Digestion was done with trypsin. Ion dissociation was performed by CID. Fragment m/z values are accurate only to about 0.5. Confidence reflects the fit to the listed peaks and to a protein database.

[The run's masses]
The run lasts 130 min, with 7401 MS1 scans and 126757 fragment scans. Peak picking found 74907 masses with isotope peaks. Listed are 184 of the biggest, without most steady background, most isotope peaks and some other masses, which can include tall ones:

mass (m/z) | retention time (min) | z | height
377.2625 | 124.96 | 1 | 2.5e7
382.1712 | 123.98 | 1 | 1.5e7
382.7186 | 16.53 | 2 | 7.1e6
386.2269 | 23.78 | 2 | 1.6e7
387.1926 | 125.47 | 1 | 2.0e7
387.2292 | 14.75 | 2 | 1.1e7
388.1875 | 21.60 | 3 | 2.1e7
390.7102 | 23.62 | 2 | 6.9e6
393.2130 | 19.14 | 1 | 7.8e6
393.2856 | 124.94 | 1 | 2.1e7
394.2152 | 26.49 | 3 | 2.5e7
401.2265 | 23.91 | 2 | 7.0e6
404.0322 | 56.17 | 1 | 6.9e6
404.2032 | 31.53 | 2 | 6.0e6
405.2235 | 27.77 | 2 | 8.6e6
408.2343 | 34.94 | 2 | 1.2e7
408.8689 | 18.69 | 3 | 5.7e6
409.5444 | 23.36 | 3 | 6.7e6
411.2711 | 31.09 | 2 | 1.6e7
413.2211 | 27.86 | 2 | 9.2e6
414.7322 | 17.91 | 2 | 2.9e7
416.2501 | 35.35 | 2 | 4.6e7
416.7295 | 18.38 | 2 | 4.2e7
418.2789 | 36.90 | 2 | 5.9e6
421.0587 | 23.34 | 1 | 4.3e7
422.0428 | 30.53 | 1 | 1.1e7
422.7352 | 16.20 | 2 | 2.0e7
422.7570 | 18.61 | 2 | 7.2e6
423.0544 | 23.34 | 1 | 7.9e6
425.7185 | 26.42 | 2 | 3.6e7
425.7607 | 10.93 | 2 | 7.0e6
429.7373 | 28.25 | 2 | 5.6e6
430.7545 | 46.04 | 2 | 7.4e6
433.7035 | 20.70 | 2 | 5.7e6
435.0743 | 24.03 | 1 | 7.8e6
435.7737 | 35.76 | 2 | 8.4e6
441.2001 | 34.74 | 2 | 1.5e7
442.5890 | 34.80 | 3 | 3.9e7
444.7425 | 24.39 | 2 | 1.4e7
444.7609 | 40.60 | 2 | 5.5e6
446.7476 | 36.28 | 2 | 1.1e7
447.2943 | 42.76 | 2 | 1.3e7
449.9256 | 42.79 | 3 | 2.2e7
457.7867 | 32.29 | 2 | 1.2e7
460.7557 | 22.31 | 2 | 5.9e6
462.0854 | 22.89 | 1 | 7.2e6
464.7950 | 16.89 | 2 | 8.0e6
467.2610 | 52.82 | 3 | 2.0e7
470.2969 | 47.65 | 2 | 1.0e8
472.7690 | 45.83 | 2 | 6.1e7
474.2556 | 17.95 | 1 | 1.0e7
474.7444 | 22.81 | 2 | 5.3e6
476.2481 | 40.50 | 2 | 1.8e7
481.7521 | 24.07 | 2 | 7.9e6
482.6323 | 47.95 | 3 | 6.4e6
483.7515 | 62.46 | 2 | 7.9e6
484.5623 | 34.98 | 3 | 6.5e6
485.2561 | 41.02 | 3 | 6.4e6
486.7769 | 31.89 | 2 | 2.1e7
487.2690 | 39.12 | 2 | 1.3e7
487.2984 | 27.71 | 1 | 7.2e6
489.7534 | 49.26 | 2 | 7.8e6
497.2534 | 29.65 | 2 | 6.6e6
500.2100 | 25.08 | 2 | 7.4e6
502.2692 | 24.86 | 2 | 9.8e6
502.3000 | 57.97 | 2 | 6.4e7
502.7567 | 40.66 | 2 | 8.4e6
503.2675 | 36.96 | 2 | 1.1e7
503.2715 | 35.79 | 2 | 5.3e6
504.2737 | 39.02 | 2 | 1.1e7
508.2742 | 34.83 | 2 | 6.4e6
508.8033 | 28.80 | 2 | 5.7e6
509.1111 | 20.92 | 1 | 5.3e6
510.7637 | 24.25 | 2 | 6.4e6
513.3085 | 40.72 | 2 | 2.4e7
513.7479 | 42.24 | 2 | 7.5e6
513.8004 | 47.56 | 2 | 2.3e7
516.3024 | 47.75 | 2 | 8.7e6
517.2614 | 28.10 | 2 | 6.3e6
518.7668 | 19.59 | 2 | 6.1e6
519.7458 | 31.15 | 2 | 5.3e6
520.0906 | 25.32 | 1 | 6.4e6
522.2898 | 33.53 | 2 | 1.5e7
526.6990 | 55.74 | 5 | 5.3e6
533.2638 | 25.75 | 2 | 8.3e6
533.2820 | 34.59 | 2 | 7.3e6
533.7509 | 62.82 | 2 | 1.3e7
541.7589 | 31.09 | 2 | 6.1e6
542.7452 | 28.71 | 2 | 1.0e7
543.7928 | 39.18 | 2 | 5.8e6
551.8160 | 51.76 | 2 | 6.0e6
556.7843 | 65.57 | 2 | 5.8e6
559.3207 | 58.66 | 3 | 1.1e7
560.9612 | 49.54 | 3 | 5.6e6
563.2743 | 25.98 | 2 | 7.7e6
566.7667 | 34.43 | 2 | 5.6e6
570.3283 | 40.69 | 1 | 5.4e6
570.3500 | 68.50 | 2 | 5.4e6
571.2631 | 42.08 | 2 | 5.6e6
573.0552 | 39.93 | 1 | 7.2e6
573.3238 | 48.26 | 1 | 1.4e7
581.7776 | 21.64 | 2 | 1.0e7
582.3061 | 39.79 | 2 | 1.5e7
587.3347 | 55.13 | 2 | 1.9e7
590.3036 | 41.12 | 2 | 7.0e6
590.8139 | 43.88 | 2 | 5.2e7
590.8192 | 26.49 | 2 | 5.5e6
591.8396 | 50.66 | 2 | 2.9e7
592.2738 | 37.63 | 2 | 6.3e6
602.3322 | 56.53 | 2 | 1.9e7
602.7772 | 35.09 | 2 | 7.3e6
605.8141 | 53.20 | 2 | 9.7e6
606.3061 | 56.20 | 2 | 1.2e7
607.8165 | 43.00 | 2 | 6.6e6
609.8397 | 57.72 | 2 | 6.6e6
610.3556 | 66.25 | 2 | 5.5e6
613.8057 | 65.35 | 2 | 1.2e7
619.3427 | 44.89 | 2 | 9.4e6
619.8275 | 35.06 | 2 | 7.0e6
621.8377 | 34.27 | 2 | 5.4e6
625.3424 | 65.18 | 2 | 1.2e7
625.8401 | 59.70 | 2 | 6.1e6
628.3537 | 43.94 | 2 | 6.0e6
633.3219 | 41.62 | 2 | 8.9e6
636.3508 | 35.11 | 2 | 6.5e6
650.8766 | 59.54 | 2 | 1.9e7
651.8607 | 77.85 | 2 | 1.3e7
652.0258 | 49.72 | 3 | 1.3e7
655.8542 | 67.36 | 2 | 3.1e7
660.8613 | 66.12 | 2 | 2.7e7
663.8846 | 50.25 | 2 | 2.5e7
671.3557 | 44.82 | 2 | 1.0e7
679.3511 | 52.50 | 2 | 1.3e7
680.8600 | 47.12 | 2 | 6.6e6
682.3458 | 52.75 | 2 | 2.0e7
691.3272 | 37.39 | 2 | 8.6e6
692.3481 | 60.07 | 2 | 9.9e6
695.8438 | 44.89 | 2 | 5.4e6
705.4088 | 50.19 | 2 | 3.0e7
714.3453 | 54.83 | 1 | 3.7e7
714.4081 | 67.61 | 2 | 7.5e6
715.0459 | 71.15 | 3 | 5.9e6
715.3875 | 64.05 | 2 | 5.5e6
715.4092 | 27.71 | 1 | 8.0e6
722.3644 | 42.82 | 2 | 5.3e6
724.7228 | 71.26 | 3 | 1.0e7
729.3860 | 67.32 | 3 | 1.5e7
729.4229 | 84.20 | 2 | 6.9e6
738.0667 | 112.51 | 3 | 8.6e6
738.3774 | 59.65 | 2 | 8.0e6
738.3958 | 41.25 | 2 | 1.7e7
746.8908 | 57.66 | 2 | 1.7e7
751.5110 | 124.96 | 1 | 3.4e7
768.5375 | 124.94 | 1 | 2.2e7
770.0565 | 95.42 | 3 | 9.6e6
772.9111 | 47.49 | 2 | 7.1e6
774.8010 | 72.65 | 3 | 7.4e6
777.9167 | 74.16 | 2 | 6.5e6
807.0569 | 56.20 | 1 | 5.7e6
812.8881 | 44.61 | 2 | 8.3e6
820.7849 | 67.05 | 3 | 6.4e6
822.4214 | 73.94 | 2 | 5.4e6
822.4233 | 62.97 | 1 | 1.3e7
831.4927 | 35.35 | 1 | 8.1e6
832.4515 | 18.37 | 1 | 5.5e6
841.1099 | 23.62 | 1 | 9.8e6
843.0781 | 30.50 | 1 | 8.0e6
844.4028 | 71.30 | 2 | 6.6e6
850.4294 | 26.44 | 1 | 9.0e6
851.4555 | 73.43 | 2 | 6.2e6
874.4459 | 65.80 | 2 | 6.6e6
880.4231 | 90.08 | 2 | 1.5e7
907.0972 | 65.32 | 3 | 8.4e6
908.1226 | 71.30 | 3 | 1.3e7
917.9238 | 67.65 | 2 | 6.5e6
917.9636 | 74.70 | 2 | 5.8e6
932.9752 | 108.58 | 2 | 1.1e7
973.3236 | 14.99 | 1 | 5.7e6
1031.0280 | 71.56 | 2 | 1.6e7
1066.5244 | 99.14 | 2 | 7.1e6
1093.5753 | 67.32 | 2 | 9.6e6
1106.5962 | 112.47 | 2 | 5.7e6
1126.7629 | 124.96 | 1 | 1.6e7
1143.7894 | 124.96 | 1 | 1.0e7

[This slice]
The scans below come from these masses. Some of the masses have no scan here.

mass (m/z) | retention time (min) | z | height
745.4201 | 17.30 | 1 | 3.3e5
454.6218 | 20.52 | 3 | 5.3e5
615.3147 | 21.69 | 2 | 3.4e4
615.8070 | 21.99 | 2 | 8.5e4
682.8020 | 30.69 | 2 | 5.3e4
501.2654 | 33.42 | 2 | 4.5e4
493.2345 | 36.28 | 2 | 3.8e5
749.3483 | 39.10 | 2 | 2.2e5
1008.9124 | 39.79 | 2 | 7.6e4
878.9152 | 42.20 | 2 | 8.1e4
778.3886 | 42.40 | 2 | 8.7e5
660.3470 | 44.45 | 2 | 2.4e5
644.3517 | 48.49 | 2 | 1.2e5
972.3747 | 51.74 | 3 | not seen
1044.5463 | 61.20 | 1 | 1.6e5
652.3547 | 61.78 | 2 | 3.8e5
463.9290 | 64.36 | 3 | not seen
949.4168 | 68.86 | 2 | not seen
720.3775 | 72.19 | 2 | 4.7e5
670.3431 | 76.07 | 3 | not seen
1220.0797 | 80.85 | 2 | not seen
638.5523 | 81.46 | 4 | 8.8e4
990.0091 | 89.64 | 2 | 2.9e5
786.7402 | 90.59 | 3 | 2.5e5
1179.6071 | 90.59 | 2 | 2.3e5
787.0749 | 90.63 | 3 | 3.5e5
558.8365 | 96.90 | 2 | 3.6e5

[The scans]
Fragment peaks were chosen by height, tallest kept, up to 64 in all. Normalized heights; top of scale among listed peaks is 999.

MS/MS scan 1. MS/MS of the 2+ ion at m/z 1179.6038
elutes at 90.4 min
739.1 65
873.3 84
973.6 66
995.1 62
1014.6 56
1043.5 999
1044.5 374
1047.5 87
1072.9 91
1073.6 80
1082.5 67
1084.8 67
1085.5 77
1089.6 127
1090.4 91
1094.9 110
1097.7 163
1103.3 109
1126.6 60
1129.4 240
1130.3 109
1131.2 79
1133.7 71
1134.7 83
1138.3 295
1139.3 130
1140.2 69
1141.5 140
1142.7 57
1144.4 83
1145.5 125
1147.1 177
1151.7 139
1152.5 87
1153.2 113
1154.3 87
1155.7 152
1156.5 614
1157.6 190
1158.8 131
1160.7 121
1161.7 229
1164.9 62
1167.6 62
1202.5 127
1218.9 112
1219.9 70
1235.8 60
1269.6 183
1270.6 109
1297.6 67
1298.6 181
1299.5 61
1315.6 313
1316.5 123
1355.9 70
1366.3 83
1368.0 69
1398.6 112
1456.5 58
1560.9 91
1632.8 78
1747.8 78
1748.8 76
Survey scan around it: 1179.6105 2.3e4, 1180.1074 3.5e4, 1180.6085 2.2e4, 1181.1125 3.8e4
Fragment ions:
y9 1043.5
y10 1156.5
y11 1269.6
y12 1398.6
y14 1632.8
y15 1747.8
b8 873.3
b10 1089.6
b11 1202.5
b12 1315.6
b12-H2O 1297.6
b12-NH3 1298.6
y9 isotope 1044.5
y10 isotope 1157.6
y11 isotope 1270.6
b12-NH3 isotope 1299.5
b12 isotope 1316.5
y15 isotope 1748.8
Proposed peptides:
* VNAVNLDFSEILPEEVEAELK (prob. 0.90)

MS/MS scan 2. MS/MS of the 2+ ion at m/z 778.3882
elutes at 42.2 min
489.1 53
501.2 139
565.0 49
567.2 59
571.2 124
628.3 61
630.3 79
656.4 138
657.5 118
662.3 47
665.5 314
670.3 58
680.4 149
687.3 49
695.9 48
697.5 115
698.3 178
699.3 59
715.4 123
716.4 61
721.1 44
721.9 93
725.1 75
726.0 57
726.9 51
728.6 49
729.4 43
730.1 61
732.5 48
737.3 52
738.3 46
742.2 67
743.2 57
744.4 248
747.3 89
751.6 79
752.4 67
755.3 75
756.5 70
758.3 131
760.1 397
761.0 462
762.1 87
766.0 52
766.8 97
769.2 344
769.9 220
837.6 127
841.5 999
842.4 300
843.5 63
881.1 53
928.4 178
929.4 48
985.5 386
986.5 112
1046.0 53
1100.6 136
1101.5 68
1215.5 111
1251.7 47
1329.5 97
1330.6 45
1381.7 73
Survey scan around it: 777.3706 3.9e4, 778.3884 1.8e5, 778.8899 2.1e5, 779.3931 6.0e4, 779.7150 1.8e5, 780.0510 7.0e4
Fragment ions:
y4 501.2
y5 630.3
y6 744.4
y7 841.5
y8 928.4
y9 985.5
y10 1100.6
y11 1215.5
y12 1329.5
y12++ 665.5
y13++ 721.9
b5 571.2
b6 628.3
b7 715.4
b13 1381.7
y12-H2O++ 656.4
b7-NH3 698.3
b12-NH3 1251.7
a7 687.3
precursor-H2O++ 769.2
b7-NH3 isotope 699.3
b7 isotope 716.4
y7 isotope 842.4
y8 isotope 929.4
y9 isotope 986.5
y10 isotope 1101.5
y12 isotope 1330.6
Proposed peptides:
* LLNDDGSPNENVIR (prob. 0.99)

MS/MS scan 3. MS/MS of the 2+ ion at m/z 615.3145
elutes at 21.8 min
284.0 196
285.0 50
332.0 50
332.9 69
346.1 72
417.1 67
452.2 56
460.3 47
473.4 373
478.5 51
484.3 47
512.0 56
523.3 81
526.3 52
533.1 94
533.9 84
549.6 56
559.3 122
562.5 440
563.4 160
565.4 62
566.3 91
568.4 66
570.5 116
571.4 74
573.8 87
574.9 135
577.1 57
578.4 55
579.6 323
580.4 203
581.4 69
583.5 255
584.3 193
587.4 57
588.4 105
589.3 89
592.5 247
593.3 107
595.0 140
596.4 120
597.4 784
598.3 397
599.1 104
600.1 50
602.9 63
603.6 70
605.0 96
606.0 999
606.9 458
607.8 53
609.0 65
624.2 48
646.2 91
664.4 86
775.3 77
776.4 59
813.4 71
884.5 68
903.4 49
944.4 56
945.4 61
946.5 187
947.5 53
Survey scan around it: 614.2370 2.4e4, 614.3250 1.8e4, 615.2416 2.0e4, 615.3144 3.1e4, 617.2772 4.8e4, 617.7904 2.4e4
Fragment ions:
y3 346.1
y4 417.1
y6 559.3
y7 646.2
y8 775.3
y9 903.4
y11++ 523.3
y12++ 579.6
b9 813.4
b10 884.5
b6-H2O 566.3
precursor-H2O++ 606.0
Proposed peptides:
* ALAAQESAAANGR (prob. 0.99)

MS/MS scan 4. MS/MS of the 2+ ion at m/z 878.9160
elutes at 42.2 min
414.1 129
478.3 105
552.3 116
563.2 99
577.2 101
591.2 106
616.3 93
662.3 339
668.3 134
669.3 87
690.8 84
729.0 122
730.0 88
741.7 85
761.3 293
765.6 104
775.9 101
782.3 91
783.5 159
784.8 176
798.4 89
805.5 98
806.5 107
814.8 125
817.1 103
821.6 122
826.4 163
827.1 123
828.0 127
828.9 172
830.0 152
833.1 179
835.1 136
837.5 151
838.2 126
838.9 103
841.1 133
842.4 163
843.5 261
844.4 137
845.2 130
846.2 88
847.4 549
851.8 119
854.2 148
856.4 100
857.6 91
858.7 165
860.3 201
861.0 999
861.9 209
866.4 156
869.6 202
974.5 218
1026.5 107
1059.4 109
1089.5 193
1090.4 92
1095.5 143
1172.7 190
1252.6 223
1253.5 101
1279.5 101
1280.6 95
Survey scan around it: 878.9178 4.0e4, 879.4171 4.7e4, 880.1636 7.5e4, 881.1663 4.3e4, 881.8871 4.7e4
Fragment ions:
y4 478.3
y5 591.2
y6 662.3
y7 761.3
y10 974.5
y11 1089.5
y12 1252.6
y13++ 690.8
y15++ 784.8
b6 668.3
b11 1095.5
b13 1279.5
y8-H2O 842.4
y11 isotope 1090.4
y12 isotope 1253.5
b13 isotope 1280.6
Proposed peptides:
* STSTQYDGGVVAIDSEK (prob. 0.99)

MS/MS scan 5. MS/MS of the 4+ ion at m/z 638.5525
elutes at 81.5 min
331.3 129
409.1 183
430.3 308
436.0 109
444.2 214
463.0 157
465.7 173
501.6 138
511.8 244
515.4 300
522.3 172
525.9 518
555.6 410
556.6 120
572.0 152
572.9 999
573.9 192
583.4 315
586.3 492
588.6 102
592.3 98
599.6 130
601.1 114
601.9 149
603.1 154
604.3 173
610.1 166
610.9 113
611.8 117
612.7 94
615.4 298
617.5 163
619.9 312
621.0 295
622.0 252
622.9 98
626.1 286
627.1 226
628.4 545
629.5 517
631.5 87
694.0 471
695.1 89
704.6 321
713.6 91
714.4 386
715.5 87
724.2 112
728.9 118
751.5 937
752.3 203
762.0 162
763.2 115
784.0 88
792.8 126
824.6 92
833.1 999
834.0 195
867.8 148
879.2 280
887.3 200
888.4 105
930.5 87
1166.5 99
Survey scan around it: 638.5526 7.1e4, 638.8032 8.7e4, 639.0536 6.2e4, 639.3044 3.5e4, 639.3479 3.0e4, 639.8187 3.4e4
Fragment ions:
y8 930.5
y9++ 515.4
y10++ 572.9
y12++ 694.0
y13++ 751.5
y14++ 833.1
y15+++ 610.1
b6 724.2
b7 887.3
b7++ 444.2
b8++ 525.9
b9++ 583.4
b11++ 704.6
b12++ 762.0
b14++ 867.8
y14+++ or y5 555.6
b7 isotope 888.4
Proposed peptides:
* LDHPNFYYDLEDVLFDHVSGR (prob. 0.99)

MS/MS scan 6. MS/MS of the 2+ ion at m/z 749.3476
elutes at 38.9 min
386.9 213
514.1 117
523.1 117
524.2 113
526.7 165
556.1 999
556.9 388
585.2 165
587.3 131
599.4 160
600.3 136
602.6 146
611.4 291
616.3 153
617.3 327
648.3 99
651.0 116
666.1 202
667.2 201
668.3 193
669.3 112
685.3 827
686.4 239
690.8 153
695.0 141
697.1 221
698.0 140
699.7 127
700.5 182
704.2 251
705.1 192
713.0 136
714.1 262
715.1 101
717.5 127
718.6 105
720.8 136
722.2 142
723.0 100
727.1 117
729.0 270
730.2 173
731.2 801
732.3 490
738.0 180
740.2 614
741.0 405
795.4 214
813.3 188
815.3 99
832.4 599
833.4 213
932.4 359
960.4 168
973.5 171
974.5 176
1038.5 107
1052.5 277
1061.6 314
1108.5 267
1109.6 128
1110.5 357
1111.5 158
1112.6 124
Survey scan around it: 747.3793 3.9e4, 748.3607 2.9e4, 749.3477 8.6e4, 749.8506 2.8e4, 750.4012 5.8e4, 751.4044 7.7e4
Fragment ions:
y6 685.3
y7 832.4
y8 960.4
y9 1061.6
y10++ 611.4
b5 666.1
b6 813.3
y7-NH3 815.3
b5-H2O 648.3
precursor-H2O++ 740.2
y6 isotope 686.4
y7 isotope 833.4
Proposed peptides:
* YLC[Carbamidomethyl]TQFPNQGNR (prob. 0.99)

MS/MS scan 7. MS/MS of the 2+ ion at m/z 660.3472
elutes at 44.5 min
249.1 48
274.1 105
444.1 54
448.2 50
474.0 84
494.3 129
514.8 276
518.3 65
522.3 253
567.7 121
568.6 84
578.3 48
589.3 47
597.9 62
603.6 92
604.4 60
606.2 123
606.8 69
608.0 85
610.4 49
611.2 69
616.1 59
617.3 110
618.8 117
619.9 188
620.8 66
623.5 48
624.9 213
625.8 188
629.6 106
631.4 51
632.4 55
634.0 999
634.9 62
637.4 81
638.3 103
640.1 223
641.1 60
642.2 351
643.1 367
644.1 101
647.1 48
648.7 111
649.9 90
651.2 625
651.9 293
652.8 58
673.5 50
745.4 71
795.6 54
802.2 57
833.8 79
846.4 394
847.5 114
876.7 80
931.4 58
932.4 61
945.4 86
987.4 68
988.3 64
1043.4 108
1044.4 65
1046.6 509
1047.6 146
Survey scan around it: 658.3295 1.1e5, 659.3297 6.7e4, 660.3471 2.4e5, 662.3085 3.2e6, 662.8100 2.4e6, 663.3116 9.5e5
Fragment ions:
y4 518.3
y5 617.3
y6 745.4
y7 846.4
y8 945.4
y9 1046.6
b2 274.1
b4 474.0
b8 931.4
b9-NH3 1043.4
precursor-H2O++ 651.2
y7 isotope 847.5
b9-NH3 isotope 1044.4
y9 isotope 1047.6
Proposed peptides:
* LC[Carbamidomethyl]TVTQVEELK (prob. 0.95)

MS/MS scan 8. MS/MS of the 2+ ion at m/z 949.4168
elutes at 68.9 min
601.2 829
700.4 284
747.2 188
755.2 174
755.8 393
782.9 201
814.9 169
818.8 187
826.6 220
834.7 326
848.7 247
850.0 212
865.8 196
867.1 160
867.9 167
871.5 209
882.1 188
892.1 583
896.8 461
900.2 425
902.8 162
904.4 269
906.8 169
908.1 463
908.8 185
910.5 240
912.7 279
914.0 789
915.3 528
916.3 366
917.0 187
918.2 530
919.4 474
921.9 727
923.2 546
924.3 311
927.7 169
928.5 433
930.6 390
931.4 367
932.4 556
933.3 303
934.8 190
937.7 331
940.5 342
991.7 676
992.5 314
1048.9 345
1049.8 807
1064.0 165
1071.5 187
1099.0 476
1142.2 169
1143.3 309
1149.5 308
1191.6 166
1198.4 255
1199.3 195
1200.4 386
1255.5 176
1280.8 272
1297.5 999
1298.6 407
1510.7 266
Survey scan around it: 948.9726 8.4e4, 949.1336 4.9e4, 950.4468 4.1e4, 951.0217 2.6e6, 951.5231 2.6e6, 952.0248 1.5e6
Fragment ions:
y6 601.2
y7 700.4
y12 1143.3
b8 755.2
b13 1198.4
b14 1297.5
precursor-H2O++ 940.5
b13 isotope 1199.3
b14 isotope 1298.6
Proposed peptides:
* DAGPEDAVADADAVPDVEAA (prob. 0.40)

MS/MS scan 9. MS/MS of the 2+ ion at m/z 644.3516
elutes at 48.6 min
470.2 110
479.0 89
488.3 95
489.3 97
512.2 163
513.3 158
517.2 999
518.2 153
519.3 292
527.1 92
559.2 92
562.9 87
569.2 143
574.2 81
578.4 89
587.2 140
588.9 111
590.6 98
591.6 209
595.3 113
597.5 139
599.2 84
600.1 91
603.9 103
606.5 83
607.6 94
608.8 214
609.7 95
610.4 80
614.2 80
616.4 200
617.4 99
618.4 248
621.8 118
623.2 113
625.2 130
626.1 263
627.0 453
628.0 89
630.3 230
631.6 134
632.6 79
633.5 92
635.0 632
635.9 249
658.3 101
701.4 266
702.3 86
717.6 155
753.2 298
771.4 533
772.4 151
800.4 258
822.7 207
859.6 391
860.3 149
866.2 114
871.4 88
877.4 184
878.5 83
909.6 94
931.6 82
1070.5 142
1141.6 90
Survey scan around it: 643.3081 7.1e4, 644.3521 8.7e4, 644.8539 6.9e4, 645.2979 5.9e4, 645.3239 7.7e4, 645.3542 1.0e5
Fragment ions:
y4 517.2
y5 630.3
y6 701.4
y7 800.4
y8 871.4
b5 488.3
b7 658.3
b8 771.4
b11 1141.6
y10-NH3 1070.5
b5-H2O 470.2
b6-H2O 569.2
precursor-H2O++ 635.0
y4 isotope 518.2
y6 isotope 702.3
b8 isotope 772.4
Proposed peptides:
* LSESAVAIPIC[Carbamidomethyl]K (prob. 0.90)

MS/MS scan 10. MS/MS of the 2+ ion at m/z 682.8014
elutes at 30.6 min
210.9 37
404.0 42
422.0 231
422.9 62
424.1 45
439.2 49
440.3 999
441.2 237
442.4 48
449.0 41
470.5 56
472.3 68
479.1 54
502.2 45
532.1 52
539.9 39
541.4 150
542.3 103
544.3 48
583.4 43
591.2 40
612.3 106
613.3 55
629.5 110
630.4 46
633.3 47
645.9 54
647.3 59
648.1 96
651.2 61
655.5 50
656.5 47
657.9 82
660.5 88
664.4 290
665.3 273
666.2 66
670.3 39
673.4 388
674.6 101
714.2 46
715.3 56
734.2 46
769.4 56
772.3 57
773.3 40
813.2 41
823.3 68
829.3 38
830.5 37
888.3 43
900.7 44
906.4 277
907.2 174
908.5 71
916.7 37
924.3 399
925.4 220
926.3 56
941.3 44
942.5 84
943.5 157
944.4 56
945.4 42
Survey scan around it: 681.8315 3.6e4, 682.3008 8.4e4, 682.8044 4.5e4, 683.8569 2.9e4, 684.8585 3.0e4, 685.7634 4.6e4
Fragment ions:
y4 440.3
y5 541.4
y6 612.3
y7 772.3
y8 829.3
y10++ 544.3
b7 823.3
b8 924.3
b6-H2O 734.2
b8-H2O 906.4
precursor-H2O++ 673.4
y4 isotope 441.2
y6 isotope 613.3
b8-H2O isotope 907.2
b8 isotope 925.4
Proposed peptides:
* EFEEGC[Carbamidomethyl]ATPPAR selected as M+1 (prob. 0.99)

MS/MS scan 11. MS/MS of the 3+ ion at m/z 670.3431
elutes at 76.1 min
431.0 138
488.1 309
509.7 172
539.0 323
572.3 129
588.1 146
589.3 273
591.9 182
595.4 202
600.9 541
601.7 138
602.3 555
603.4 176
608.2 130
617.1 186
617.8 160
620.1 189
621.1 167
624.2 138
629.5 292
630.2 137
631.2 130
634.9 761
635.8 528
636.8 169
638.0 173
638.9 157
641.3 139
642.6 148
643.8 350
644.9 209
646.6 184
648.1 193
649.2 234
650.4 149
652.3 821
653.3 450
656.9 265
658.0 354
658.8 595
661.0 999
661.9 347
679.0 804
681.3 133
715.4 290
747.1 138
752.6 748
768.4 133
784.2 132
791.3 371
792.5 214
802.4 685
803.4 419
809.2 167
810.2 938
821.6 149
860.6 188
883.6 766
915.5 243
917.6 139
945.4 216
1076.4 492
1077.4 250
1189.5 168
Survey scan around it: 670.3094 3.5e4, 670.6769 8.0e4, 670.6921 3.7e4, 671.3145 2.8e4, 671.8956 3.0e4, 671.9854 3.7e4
Fragment ions:
y5 602.3
y6 715.4
y7 802.4
y8 915.5
y11++ 600.9
y12++ 679.0
y13++ 752.6
y14++ 810.2
y15++ 883.6
b11++ 648.1
b6-H2O 791.3
b8-H2O 945.4
b10-H2O 1189.5
b10-H2O++ 595.4
y4 or b4-H2O 488.1
y5 isotope 603.4
y7 isotope 803.4
Proposed peptides:
* ENFDFRPGMISINLDLK (prob. 0.99)

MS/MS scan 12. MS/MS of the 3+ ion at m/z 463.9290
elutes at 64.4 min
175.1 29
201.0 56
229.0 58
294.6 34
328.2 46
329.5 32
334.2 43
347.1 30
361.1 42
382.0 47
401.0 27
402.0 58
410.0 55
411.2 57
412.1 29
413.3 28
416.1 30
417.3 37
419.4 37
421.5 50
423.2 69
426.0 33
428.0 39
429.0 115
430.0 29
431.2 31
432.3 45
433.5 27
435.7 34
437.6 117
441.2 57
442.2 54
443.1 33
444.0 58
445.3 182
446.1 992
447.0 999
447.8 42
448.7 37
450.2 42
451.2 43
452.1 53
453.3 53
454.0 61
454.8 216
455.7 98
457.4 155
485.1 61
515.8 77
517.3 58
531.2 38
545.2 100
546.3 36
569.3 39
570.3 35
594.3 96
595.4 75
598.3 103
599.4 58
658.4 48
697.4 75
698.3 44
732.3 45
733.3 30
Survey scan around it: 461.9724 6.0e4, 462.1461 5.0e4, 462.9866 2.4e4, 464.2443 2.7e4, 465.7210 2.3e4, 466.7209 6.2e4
Fragment ions:
y1 175.1
y4 545.2
y5 658.4
y7++ 447.0
b6 569.3
b7 732.3
y4 isotope 546.3
Proposed peptides:
* ISPSLAYLEQIR (prob. 0.95)

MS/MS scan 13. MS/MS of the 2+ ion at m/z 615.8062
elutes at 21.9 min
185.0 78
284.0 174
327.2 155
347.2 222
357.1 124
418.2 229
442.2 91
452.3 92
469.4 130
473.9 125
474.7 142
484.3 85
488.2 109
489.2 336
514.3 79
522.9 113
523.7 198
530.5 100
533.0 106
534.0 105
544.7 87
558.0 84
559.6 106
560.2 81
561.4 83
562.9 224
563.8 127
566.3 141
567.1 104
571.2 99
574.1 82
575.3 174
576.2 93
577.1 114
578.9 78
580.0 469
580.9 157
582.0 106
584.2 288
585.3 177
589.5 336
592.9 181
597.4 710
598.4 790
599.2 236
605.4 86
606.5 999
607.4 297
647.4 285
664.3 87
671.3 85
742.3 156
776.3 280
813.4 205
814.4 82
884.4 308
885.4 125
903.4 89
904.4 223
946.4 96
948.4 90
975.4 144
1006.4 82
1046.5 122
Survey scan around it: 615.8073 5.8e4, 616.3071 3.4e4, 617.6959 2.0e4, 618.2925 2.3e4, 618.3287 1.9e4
Relative to scan 3, the neutral mass is about 0.98 Da heavier. The peaks in common include that scan's b9, b10 and y11++.
Fragment ions:
y3 347.2
y4 418.2
y5 489.2
y6 560.2
y7 647.4
y8 776.3
y9 904.4
y10 975.4
y10++ 488.2
y11 1046.5
y11++ 523.7
b2 185.0
b4 327.2
b6 584.2
b7 671.3
b8 742.3
b9 813.4
b10 884.4
b6-H2O 566.3
precursor-H2O++ 606.5
b9 isotope 814.4
b10 isotope 885.4
Proposed peptides:
* ALAAQESAAAN[Deamidated]GR (prob. 0.90)

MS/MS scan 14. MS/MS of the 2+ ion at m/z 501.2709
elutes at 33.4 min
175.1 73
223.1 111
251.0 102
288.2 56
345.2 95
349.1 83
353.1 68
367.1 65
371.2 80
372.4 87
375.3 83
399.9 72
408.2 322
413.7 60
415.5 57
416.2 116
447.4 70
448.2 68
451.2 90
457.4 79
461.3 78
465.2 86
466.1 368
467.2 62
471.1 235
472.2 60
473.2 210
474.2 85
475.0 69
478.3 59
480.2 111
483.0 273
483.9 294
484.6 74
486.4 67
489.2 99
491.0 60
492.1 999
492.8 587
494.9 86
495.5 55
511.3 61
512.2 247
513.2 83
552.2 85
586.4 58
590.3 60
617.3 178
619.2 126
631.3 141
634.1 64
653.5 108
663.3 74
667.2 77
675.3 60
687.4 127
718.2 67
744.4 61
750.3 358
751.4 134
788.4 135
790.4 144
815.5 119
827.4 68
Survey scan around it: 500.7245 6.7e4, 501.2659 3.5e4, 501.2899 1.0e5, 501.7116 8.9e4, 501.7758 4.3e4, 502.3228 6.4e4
Fragment ions: no assignments
Proposed peptides: unknown

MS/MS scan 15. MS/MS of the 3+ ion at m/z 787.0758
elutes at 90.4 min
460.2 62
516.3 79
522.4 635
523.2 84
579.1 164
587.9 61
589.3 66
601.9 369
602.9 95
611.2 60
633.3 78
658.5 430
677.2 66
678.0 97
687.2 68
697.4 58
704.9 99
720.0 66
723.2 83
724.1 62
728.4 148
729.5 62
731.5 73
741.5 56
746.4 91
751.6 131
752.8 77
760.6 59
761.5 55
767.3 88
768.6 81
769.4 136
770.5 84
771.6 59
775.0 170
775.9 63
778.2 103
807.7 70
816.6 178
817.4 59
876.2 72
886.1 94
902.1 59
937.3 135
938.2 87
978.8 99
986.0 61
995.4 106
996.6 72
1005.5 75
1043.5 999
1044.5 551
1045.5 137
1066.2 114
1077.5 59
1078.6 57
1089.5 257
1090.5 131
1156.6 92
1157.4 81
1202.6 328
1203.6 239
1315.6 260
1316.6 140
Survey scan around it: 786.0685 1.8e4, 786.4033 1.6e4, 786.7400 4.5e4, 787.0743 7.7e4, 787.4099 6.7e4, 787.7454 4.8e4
Fragment ions:
y4 460.2
y5 589.3
y9 1043.5
y9++ 522.4
y10 1156.6
y10++ 579.1
b6 611.2
b10 1089.5
b11 1202.6
b11++ 601.9
b12 1315.6
b12++ 658.5
y9 isotope 1044.5
b10 isotope 1090.5
y10 isotope 1157.4
b11 isotope 1203.6
b12 isotope 1316.6
Proposed peptides:
* VNAVNLDFSEILPEEVEAELK selected as M+1 (prob. 0.90)

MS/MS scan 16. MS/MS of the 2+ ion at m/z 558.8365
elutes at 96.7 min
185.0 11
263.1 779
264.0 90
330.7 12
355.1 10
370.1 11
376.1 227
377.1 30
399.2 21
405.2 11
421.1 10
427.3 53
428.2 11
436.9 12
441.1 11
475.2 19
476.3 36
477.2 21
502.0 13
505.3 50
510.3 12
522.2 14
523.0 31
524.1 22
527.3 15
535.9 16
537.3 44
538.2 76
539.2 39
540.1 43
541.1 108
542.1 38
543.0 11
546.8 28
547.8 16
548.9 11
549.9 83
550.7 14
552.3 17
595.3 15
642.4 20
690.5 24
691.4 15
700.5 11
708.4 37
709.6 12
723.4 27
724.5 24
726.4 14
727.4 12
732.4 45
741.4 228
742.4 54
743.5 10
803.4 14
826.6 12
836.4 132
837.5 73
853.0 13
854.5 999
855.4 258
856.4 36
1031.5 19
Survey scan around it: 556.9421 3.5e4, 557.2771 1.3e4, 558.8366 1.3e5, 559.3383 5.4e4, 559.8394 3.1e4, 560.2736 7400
Fragment ions:
y2 263.1
y3 376.1
b4 427.3
b6 642.4
b7 741.4
b8 854.5
b5-H2O 537.3
b5-NH3 538.2
b7-H2O 723.4
b8-H2O 836.4
a4 399.2
precursor-H2O++ 549.9
y3 isotope 377.1
b4 isotope 428.2
b7 isotope 742.4
b8 isotope 855.4
Proposed peptides:
* LSLLQSVIPF (prob. 0.50)
* LSLIQSVIPF (prob. 0.50)

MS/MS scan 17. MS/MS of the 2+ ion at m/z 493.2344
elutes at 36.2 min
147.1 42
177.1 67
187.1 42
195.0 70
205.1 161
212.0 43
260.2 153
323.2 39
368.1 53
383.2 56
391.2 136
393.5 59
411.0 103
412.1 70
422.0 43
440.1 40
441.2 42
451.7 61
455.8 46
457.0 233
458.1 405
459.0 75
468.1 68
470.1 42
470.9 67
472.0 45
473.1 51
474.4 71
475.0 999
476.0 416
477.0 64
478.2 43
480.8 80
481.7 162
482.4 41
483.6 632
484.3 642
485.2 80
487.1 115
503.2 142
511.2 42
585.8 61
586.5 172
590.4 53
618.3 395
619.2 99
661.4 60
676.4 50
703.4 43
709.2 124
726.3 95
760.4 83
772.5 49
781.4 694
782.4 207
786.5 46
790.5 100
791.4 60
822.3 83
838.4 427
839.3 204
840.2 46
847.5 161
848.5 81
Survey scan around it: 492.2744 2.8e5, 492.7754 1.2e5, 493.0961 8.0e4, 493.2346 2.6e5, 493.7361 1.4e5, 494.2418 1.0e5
Fragment ions:
y1 147.1
y2 260.2
y4 503.2
y5 618.3
y6 781.4
y6++ 391.2
y7 838.4
b2 205.1
b3 368.1
b6 726.3
b2-H2O 187.1
b6-NH3 709.2
b7-NH3 822.3
a2 177.1
precursor-H2O++ 484.3
y5 isotope 619.2
y6 isotope 782.4
Proposed peptides:
* FGYDNEIK (prob. 0.99)

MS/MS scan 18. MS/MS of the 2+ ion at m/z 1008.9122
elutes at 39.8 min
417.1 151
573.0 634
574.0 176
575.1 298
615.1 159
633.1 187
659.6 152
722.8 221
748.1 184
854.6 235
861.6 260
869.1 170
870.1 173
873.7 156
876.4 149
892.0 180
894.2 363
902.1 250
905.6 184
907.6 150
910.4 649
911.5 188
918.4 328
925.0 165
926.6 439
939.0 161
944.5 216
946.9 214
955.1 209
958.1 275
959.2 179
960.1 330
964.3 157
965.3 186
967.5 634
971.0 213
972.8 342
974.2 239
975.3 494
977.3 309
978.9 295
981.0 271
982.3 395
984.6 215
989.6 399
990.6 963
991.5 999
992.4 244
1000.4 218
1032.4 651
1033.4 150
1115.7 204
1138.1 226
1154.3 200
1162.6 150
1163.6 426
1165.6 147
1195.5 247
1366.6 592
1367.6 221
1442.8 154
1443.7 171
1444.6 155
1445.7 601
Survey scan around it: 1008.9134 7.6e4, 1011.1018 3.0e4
Fragment ions:
y4 417.1
y9 861.6
y10 918.4
y11 975.3
y12 1032.4
y13 1195.5
y16 1366.6
y21++ 894.2
b8-H2O 633.1
y12 isotope 1033.4
y16 isotope 1367.6
Proposed peptides:
* GGDGSGGYGGGYGGGGSGGWGGQR (prob. 0.90)

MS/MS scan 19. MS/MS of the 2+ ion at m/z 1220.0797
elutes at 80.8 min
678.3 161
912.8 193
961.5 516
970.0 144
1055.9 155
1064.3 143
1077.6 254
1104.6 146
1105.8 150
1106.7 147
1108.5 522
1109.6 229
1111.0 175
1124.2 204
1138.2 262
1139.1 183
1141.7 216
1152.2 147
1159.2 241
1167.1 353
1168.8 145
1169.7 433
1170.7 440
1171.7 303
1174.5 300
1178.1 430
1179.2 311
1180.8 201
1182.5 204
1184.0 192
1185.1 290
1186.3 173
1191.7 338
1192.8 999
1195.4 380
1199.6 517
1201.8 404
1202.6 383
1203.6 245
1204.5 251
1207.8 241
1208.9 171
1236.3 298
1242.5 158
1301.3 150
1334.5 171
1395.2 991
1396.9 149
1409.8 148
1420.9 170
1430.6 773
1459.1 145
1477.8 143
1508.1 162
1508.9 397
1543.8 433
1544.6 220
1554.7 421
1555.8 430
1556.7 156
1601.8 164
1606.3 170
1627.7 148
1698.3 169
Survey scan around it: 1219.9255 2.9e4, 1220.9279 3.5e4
Fragment ions:
y5 678.3
y8 961.5
y9 1108.5
y10 1207.8
y13 1554.7
b14 1477.8
y9 isotope 1109.6
y10 isotope 1208.9
y13 isotope 1555.8
Proposed peptides:
* IYSAFGSSAPYSVFPDAQPFMR selected as M+1 (prob. 0.60)

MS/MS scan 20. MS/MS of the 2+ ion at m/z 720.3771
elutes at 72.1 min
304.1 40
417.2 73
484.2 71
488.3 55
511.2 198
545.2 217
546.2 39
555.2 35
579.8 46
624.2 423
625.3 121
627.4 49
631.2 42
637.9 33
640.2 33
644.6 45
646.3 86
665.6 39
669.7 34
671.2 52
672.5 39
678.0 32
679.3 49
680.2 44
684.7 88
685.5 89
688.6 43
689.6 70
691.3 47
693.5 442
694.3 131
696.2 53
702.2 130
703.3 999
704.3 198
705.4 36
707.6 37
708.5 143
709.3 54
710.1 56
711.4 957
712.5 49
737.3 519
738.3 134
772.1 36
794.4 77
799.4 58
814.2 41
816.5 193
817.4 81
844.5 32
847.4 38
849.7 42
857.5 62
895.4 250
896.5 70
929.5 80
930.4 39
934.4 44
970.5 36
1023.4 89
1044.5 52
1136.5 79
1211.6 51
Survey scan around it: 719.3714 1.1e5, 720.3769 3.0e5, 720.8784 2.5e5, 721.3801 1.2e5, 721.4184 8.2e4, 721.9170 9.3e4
Fragment ions:
y2 304.1
y3 417.2
y4 488.3
y5 545.2
y6 646.3
y7 703.3
y8 816.5
y9 929.5
y10 1044.5
b5 511.2
b6 624.2
b7 737.3
b8 794.4
b9 895.4
b11 1023.4
b12 1136.5
y8-NH3 799.4
b10-H2O 934.4
precursor-H2O++ 711.4
y5 isotope 546.2
b6 isotope 625.3
y7 isotope 704.3
b7 isotope 738.3
y8 isotope 817.4
b9 isotope 896.5
y9 isotope 930.4
Proposed peptides:
* [Gln->pyro-Glu]-QGNLDLIGTGALER (prob. 0.99)

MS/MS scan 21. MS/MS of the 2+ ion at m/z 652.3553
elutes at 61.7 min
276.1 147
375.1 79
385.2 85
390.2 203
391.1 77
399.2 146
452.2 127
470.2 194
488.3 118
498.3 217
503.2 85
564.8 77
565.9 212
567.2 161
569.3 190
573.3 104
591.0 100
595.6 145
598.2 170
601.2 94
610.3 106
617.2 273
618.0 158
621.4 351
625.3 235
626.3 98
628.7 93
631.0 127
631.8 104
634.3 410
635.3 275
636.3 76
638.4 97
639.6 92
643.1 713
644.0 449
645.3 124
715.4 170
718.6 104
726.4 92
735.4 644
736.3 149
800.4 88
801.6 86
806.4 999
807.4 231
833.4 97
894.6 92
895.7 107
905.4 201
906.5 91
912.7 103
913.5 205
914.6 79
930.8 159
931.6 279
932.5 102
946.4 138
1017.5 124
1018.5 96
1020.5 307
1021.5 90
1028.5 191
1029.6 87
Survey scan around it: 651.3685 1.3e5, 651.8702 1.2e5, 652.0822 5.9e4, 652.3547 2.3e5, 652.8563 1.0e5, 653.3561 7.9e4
Fragment ions:
y2 276.1
y3 375.1
y4 488.3
y6 735.4
y7 806.4
y8 905.4
y9 1020.5
b4 399.2
b5 498.3
b6 569.3
b10 1028.5
b7-H2O 638.4
a5 470.2
precursor-H2O++ 643.1
y6 isotope 736.3
y7 isotope 807.4
y8 isotope 906.5
y9 isotope 1021.5
b10 isotope 1029.6
Proposed peptides:
* LGLDVASC[Carbamidomethyl]LVTR (prob. 0.99)

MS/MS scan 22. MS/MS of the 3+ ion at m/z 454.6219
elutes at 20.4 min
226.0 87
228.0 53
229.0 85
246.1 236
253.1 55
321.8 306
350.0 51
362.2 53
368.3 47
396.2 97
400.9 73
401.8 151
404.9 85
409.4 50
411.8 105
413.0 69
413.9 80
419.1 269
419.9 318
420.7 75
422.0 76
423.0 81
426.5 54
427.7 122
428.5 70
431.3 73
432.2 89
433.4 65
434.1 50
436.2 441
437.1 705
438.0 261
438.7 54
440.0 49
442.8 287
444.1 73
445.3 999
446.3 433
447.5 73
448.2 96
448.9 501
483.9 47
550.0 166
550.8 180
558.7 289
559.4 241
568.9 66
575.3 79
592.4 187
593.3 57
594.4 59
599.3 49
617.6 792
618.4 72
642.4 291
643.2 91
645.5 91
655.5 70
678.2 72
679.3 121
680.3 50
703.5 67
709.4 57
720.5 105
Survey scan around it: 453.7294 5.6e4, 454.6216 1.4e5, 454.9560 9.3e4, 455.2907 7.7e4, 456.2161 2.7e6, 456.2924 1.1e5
Fragment ions:
y2 246.1
y4 446.3
y6 642.4
y6++ 321.8
y9++ 483.9
y11++ 568.9
y12++ 617.6
b2 226.0
b4 396.2
b6 592.4
b7 720.5
b8++ 409.4
b11++ 558.7
b11-H2O++ 550.0
precursor-H2O+++ 448.9
y4 isotope 447.5
b6 isotope 593.3
y6 isotope 643.2
Proposed peptides:
* KPVAPVKPVAEVK (prob. 0.99)

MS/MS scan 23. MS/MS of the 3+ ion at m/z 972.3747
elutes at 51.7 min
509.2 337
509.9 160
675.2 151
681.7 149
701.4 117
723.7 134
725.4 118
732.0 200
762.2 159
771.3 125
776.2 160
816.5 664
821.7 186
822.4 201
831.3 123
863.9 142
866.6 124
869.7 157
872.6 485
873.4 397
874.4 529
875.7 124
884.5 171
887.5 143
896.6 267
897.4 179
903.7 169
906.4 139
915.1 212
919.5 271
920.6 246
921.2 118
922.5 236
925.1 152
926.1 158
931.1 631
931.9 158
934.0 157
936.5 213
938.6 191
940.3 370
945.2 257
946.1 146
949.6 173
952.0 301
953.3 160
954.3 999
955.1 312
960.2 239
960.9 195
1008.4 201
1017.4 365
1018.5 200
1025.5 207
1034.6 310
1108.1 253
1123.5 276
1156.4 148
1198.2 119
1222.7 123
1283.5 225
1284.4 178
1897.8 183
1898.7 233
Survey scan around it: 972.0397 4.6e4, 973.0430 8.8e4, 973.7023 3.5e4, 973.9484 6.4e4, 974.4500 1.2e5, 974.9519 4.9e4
Fragment ions:
y6 675.2
y7 762.2
y10 1017.4
y10++ 509.2
y16++ 816.5
y17++ 896.6
y18++ 954.3
y22++ 1222.7
b8 1008.4
b9 1123.5
b10 1283.5
b16 1897.8
b16++ 949.6
y17-H2O++ 887.5
b7-NH3 831.3
b16-H2O++ 940.3
b6 or y14-H2O++ 701.4
y10 isotope 1018.5
b10 isotope 1284.4
b16 isotope 1898.7
Proposed peptides:
* DQLNDDFC[Carbamidomethyl]DC[Carbamidomethyl]PDGTDEPGTSAC[Carbamidomethyl]PEAK selected as M+1 (prob. 0.90)

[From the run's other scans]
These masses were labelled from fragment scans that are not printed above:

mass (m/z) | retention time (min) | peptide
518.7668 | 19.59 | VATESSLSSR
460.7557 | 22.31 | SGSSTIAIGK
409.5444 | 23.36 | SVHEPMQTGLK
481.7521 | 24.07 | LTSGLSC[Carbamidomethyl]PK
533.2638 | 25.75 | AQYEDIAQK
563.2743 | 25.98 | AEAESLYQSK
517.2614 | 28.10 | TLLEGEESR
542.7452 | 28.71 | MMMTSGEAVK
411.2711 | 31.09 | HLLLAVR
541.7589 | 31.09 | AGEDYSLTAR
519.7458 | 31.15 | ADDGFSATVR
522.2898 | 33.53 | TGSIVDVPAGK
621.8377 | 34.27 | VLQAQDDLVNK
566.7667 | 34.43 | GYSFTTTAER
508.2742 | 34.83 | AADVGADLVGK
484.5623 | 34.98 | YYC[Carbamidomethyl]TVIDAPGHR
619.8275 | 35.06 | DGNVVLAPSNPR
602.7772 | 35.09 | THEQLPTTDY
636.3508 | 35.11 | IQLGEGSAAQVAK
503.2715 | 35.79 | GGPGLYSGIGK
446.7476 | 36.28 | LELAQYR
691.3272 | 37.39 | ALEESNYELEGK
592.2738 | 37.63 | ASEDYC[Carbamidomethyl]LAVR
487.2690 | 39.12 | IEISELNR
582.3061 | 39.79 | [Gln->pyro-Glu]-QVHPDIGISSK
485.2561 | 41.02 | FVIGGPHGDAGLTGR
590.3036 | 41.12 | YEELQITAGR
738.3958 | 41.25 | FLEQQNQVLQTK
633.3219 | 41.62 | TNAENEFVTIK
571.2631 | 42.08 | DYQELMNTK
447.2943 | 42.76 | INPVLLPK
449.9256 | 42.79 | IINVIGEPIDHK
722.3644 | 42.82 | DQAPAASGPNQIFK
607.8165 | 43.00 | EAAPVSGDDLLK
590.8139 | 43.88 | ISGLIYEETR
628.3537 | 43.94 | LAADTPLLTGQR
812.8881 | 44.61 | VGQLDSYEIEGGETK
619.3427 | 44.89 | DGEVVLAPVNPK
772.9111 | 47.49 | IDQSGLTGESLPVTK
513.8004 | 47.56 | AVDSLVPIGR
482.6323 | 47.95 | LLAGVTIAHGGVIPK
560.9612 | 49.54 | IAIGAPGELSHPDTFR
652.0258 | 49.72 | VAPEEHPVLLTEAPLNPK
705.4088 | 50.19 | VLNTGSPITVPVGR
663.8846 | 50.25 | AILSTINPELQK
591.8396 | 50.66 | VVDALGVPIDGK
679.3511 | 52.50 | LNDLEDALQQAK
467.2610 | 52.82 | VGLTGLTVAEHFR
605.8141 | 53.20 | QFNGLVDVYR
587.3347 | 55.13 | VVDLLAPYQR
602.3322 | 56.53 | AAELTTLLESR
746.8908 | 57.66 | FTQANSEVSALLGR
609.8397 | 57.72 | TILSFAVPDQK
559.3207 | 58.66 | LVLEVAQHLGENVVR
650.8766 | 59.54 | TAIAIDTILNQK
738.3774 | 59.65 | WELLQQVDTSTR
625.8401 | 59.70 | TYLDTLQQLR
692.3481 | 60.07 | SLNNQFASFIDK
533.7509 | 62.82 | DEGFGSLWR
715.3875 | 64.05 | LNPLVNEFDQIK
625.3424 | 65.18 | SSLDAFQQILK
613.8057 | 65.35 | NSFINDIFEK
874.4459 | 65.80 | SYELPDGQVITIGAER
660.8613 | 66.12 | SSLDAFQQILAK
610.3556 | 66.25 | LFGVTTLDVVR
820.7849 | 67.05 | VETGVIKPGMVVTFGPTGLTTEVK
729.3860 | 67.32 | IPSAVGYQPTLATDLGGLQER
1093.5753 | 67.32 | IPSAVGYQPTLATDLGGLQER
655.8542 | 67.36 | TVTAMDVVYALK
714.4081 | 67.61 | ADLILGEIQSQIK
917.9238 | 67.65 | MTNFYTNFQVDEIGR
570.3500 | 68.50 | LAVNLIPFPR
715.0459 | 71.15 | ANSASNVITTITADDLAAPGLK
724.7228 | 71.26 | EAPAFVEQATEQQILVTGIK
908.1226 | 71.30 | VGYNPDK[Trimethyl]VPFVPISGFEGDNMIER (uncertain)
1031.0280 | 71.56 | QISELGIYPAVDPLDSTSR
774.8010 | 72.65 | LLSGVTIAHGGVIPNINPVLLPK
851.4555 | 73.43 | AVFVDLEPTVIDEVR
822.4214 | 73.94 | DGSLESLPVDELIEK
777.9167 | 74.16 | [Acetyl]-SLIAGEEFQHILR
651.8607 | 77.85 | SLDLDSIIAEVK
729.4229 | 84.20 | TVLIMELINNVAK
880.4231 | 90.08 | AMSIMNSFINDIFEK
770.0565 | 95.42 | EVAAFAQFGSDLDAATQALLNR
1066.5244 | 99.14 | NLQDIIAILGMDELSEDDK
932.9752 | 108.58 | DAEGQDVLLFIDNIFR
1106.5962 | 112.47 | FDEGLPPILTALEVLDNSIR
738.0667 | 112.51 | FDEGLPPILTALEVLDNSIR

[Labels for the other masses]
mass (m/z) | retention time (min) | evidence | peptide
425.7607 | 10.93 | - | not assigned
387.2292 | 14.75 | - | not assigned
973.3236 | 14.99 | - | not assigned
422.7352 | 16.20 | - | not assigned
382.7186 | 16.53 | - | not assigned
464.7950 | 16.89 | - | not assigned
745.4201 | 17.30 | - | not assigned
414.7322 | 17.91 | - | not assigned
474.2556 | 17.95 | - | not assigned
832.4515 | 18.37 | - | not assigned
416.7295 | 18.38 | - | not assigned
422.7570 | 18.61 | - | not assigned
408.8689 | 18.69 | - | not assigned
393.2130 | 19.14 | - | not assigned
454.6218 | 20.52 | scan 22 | KPVAPVKPVAEVK
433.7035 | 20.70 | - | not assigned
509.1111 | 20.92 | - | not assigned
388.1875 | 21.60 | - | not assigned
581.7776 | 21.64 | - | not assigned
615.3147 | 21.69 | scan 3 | ALAAQESAAANGR
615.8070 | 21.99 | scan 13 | ALAAQESAAAN[Deamidated]GR
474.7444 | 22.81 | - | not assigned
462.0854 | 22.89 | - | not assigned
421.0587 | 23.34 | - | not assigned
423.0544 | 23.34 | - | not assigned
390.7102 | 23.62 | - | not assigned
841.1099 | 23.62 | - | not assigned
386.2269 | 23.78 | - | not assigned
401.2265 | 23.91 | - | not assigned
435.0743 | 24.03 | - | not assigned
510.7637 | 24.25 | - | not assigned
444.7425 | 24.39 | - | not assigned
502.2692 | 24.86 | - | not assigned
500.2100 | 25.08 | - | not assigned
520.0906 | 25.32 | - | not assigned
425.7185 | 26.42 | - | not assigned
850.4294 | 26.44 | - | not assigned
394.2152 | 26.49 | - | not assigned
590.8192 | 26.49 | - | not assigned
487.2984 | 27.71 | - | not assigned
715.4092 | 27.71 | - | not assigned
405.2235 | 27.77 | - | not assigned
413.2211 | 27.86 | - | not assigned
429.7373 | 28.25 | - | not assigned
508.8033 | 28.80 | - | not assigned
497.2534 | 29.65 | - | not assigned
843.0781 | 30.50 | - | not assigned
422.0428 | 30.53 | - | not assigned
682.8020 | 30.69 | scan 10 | EFEEGC[Carbamidomethyl]ATPPAR selected as M+1
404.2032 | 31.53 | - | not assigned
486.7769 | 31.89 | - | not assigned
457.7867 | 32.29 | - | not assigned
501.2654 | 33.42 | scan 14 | not assigned
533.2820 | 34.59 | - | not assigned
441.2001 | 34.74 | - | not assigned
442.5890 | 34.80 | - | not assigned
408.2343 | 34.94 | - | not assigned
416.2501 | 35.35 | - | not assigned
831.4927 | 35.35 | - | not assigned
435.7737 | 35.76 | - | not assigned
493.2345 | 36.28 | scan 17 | FGYDNEIK
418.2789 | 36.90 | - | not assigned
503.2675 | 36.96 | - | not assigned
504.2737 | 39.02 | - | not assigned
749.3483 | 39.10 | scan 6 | YLC[Carbamidomethyl]TQFPNQGNR
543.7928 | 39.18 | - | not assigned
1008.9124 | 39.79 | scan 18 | GGDGSGGYGGGYGGGGSGGWGGQR
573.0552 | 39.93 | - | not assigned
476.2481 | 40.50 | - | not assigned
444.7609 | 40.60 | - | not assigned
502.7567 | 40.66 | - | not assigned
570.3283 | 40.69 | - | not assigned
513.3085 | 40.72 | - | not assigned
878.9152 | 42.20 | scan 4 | STSTQYDGGVVAIDSEK
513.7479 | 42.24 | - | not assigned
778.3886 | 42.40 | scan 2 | LLNDDGSPNENVIR
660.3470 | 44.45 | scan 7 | LC[Carbamidomethyl]TVTQVEELK
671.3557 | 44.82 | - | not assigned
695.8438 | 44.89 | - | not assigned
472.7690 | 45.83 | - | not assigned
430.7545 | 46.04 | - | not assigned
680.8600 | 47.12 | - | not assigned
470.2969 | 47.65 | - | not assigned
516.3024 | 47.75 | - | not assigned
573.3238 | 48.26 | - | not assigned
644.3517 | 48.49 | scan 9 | LSESAVAIPIC[Carbamidomethyl]K
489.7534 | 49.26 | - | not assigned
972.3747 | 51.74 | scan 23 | DQLNDDFC[Carbamidomethyl]DC[Carbamidomethyl]PDGTDEPGTSAC[Carbamidomethyl]PEAK selected as M+1
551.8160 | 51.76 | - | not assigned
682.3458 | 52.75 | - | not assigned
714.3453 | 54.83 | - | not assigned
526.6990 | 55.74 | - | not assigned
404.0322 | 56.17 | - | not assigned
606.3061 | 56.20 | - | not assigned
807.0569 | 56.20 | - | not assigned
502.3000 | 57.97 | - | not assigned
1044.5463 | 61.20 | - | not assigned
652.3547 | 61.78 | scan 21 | LGLDVASC[Carbamidomethyl]LVTR
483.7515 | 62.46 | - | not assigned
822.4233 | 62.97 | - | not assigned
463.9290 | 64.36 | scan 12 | ISPSLAYLEQIR
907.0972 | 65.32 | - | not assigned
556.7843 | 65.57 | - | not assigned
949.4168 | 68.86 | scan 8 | DAGPEDAVADADAVPDVEAA (only a guess)
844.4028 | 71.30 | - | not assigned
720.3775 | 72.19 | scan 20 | [Gln->pyro-Glu]-QGNLDLIGTGALER
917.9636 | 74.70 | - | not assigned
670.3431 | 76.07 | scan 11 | ENFDFRPGMISINLDLK
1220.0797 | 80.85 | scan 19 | IYSAFGSSAPYSVFPDAQPFMR selected as M+1 (uncertain)
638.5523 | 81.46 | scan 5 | LDHPNFYYDLEDVLFDHVSGR
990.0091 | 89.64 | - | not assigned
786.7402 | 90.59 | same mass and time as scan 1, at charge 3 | VNAVNLDFSEILPEEVEAELK
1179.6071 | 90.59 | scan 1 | VNAVNLDFSEILPEEVEAELK
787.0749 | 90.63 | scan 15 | VNAVNLDFSEILPEEVEAELK selected as M+1
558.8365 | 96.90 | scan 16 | LSLLQSVIPF (I or L uncertain)
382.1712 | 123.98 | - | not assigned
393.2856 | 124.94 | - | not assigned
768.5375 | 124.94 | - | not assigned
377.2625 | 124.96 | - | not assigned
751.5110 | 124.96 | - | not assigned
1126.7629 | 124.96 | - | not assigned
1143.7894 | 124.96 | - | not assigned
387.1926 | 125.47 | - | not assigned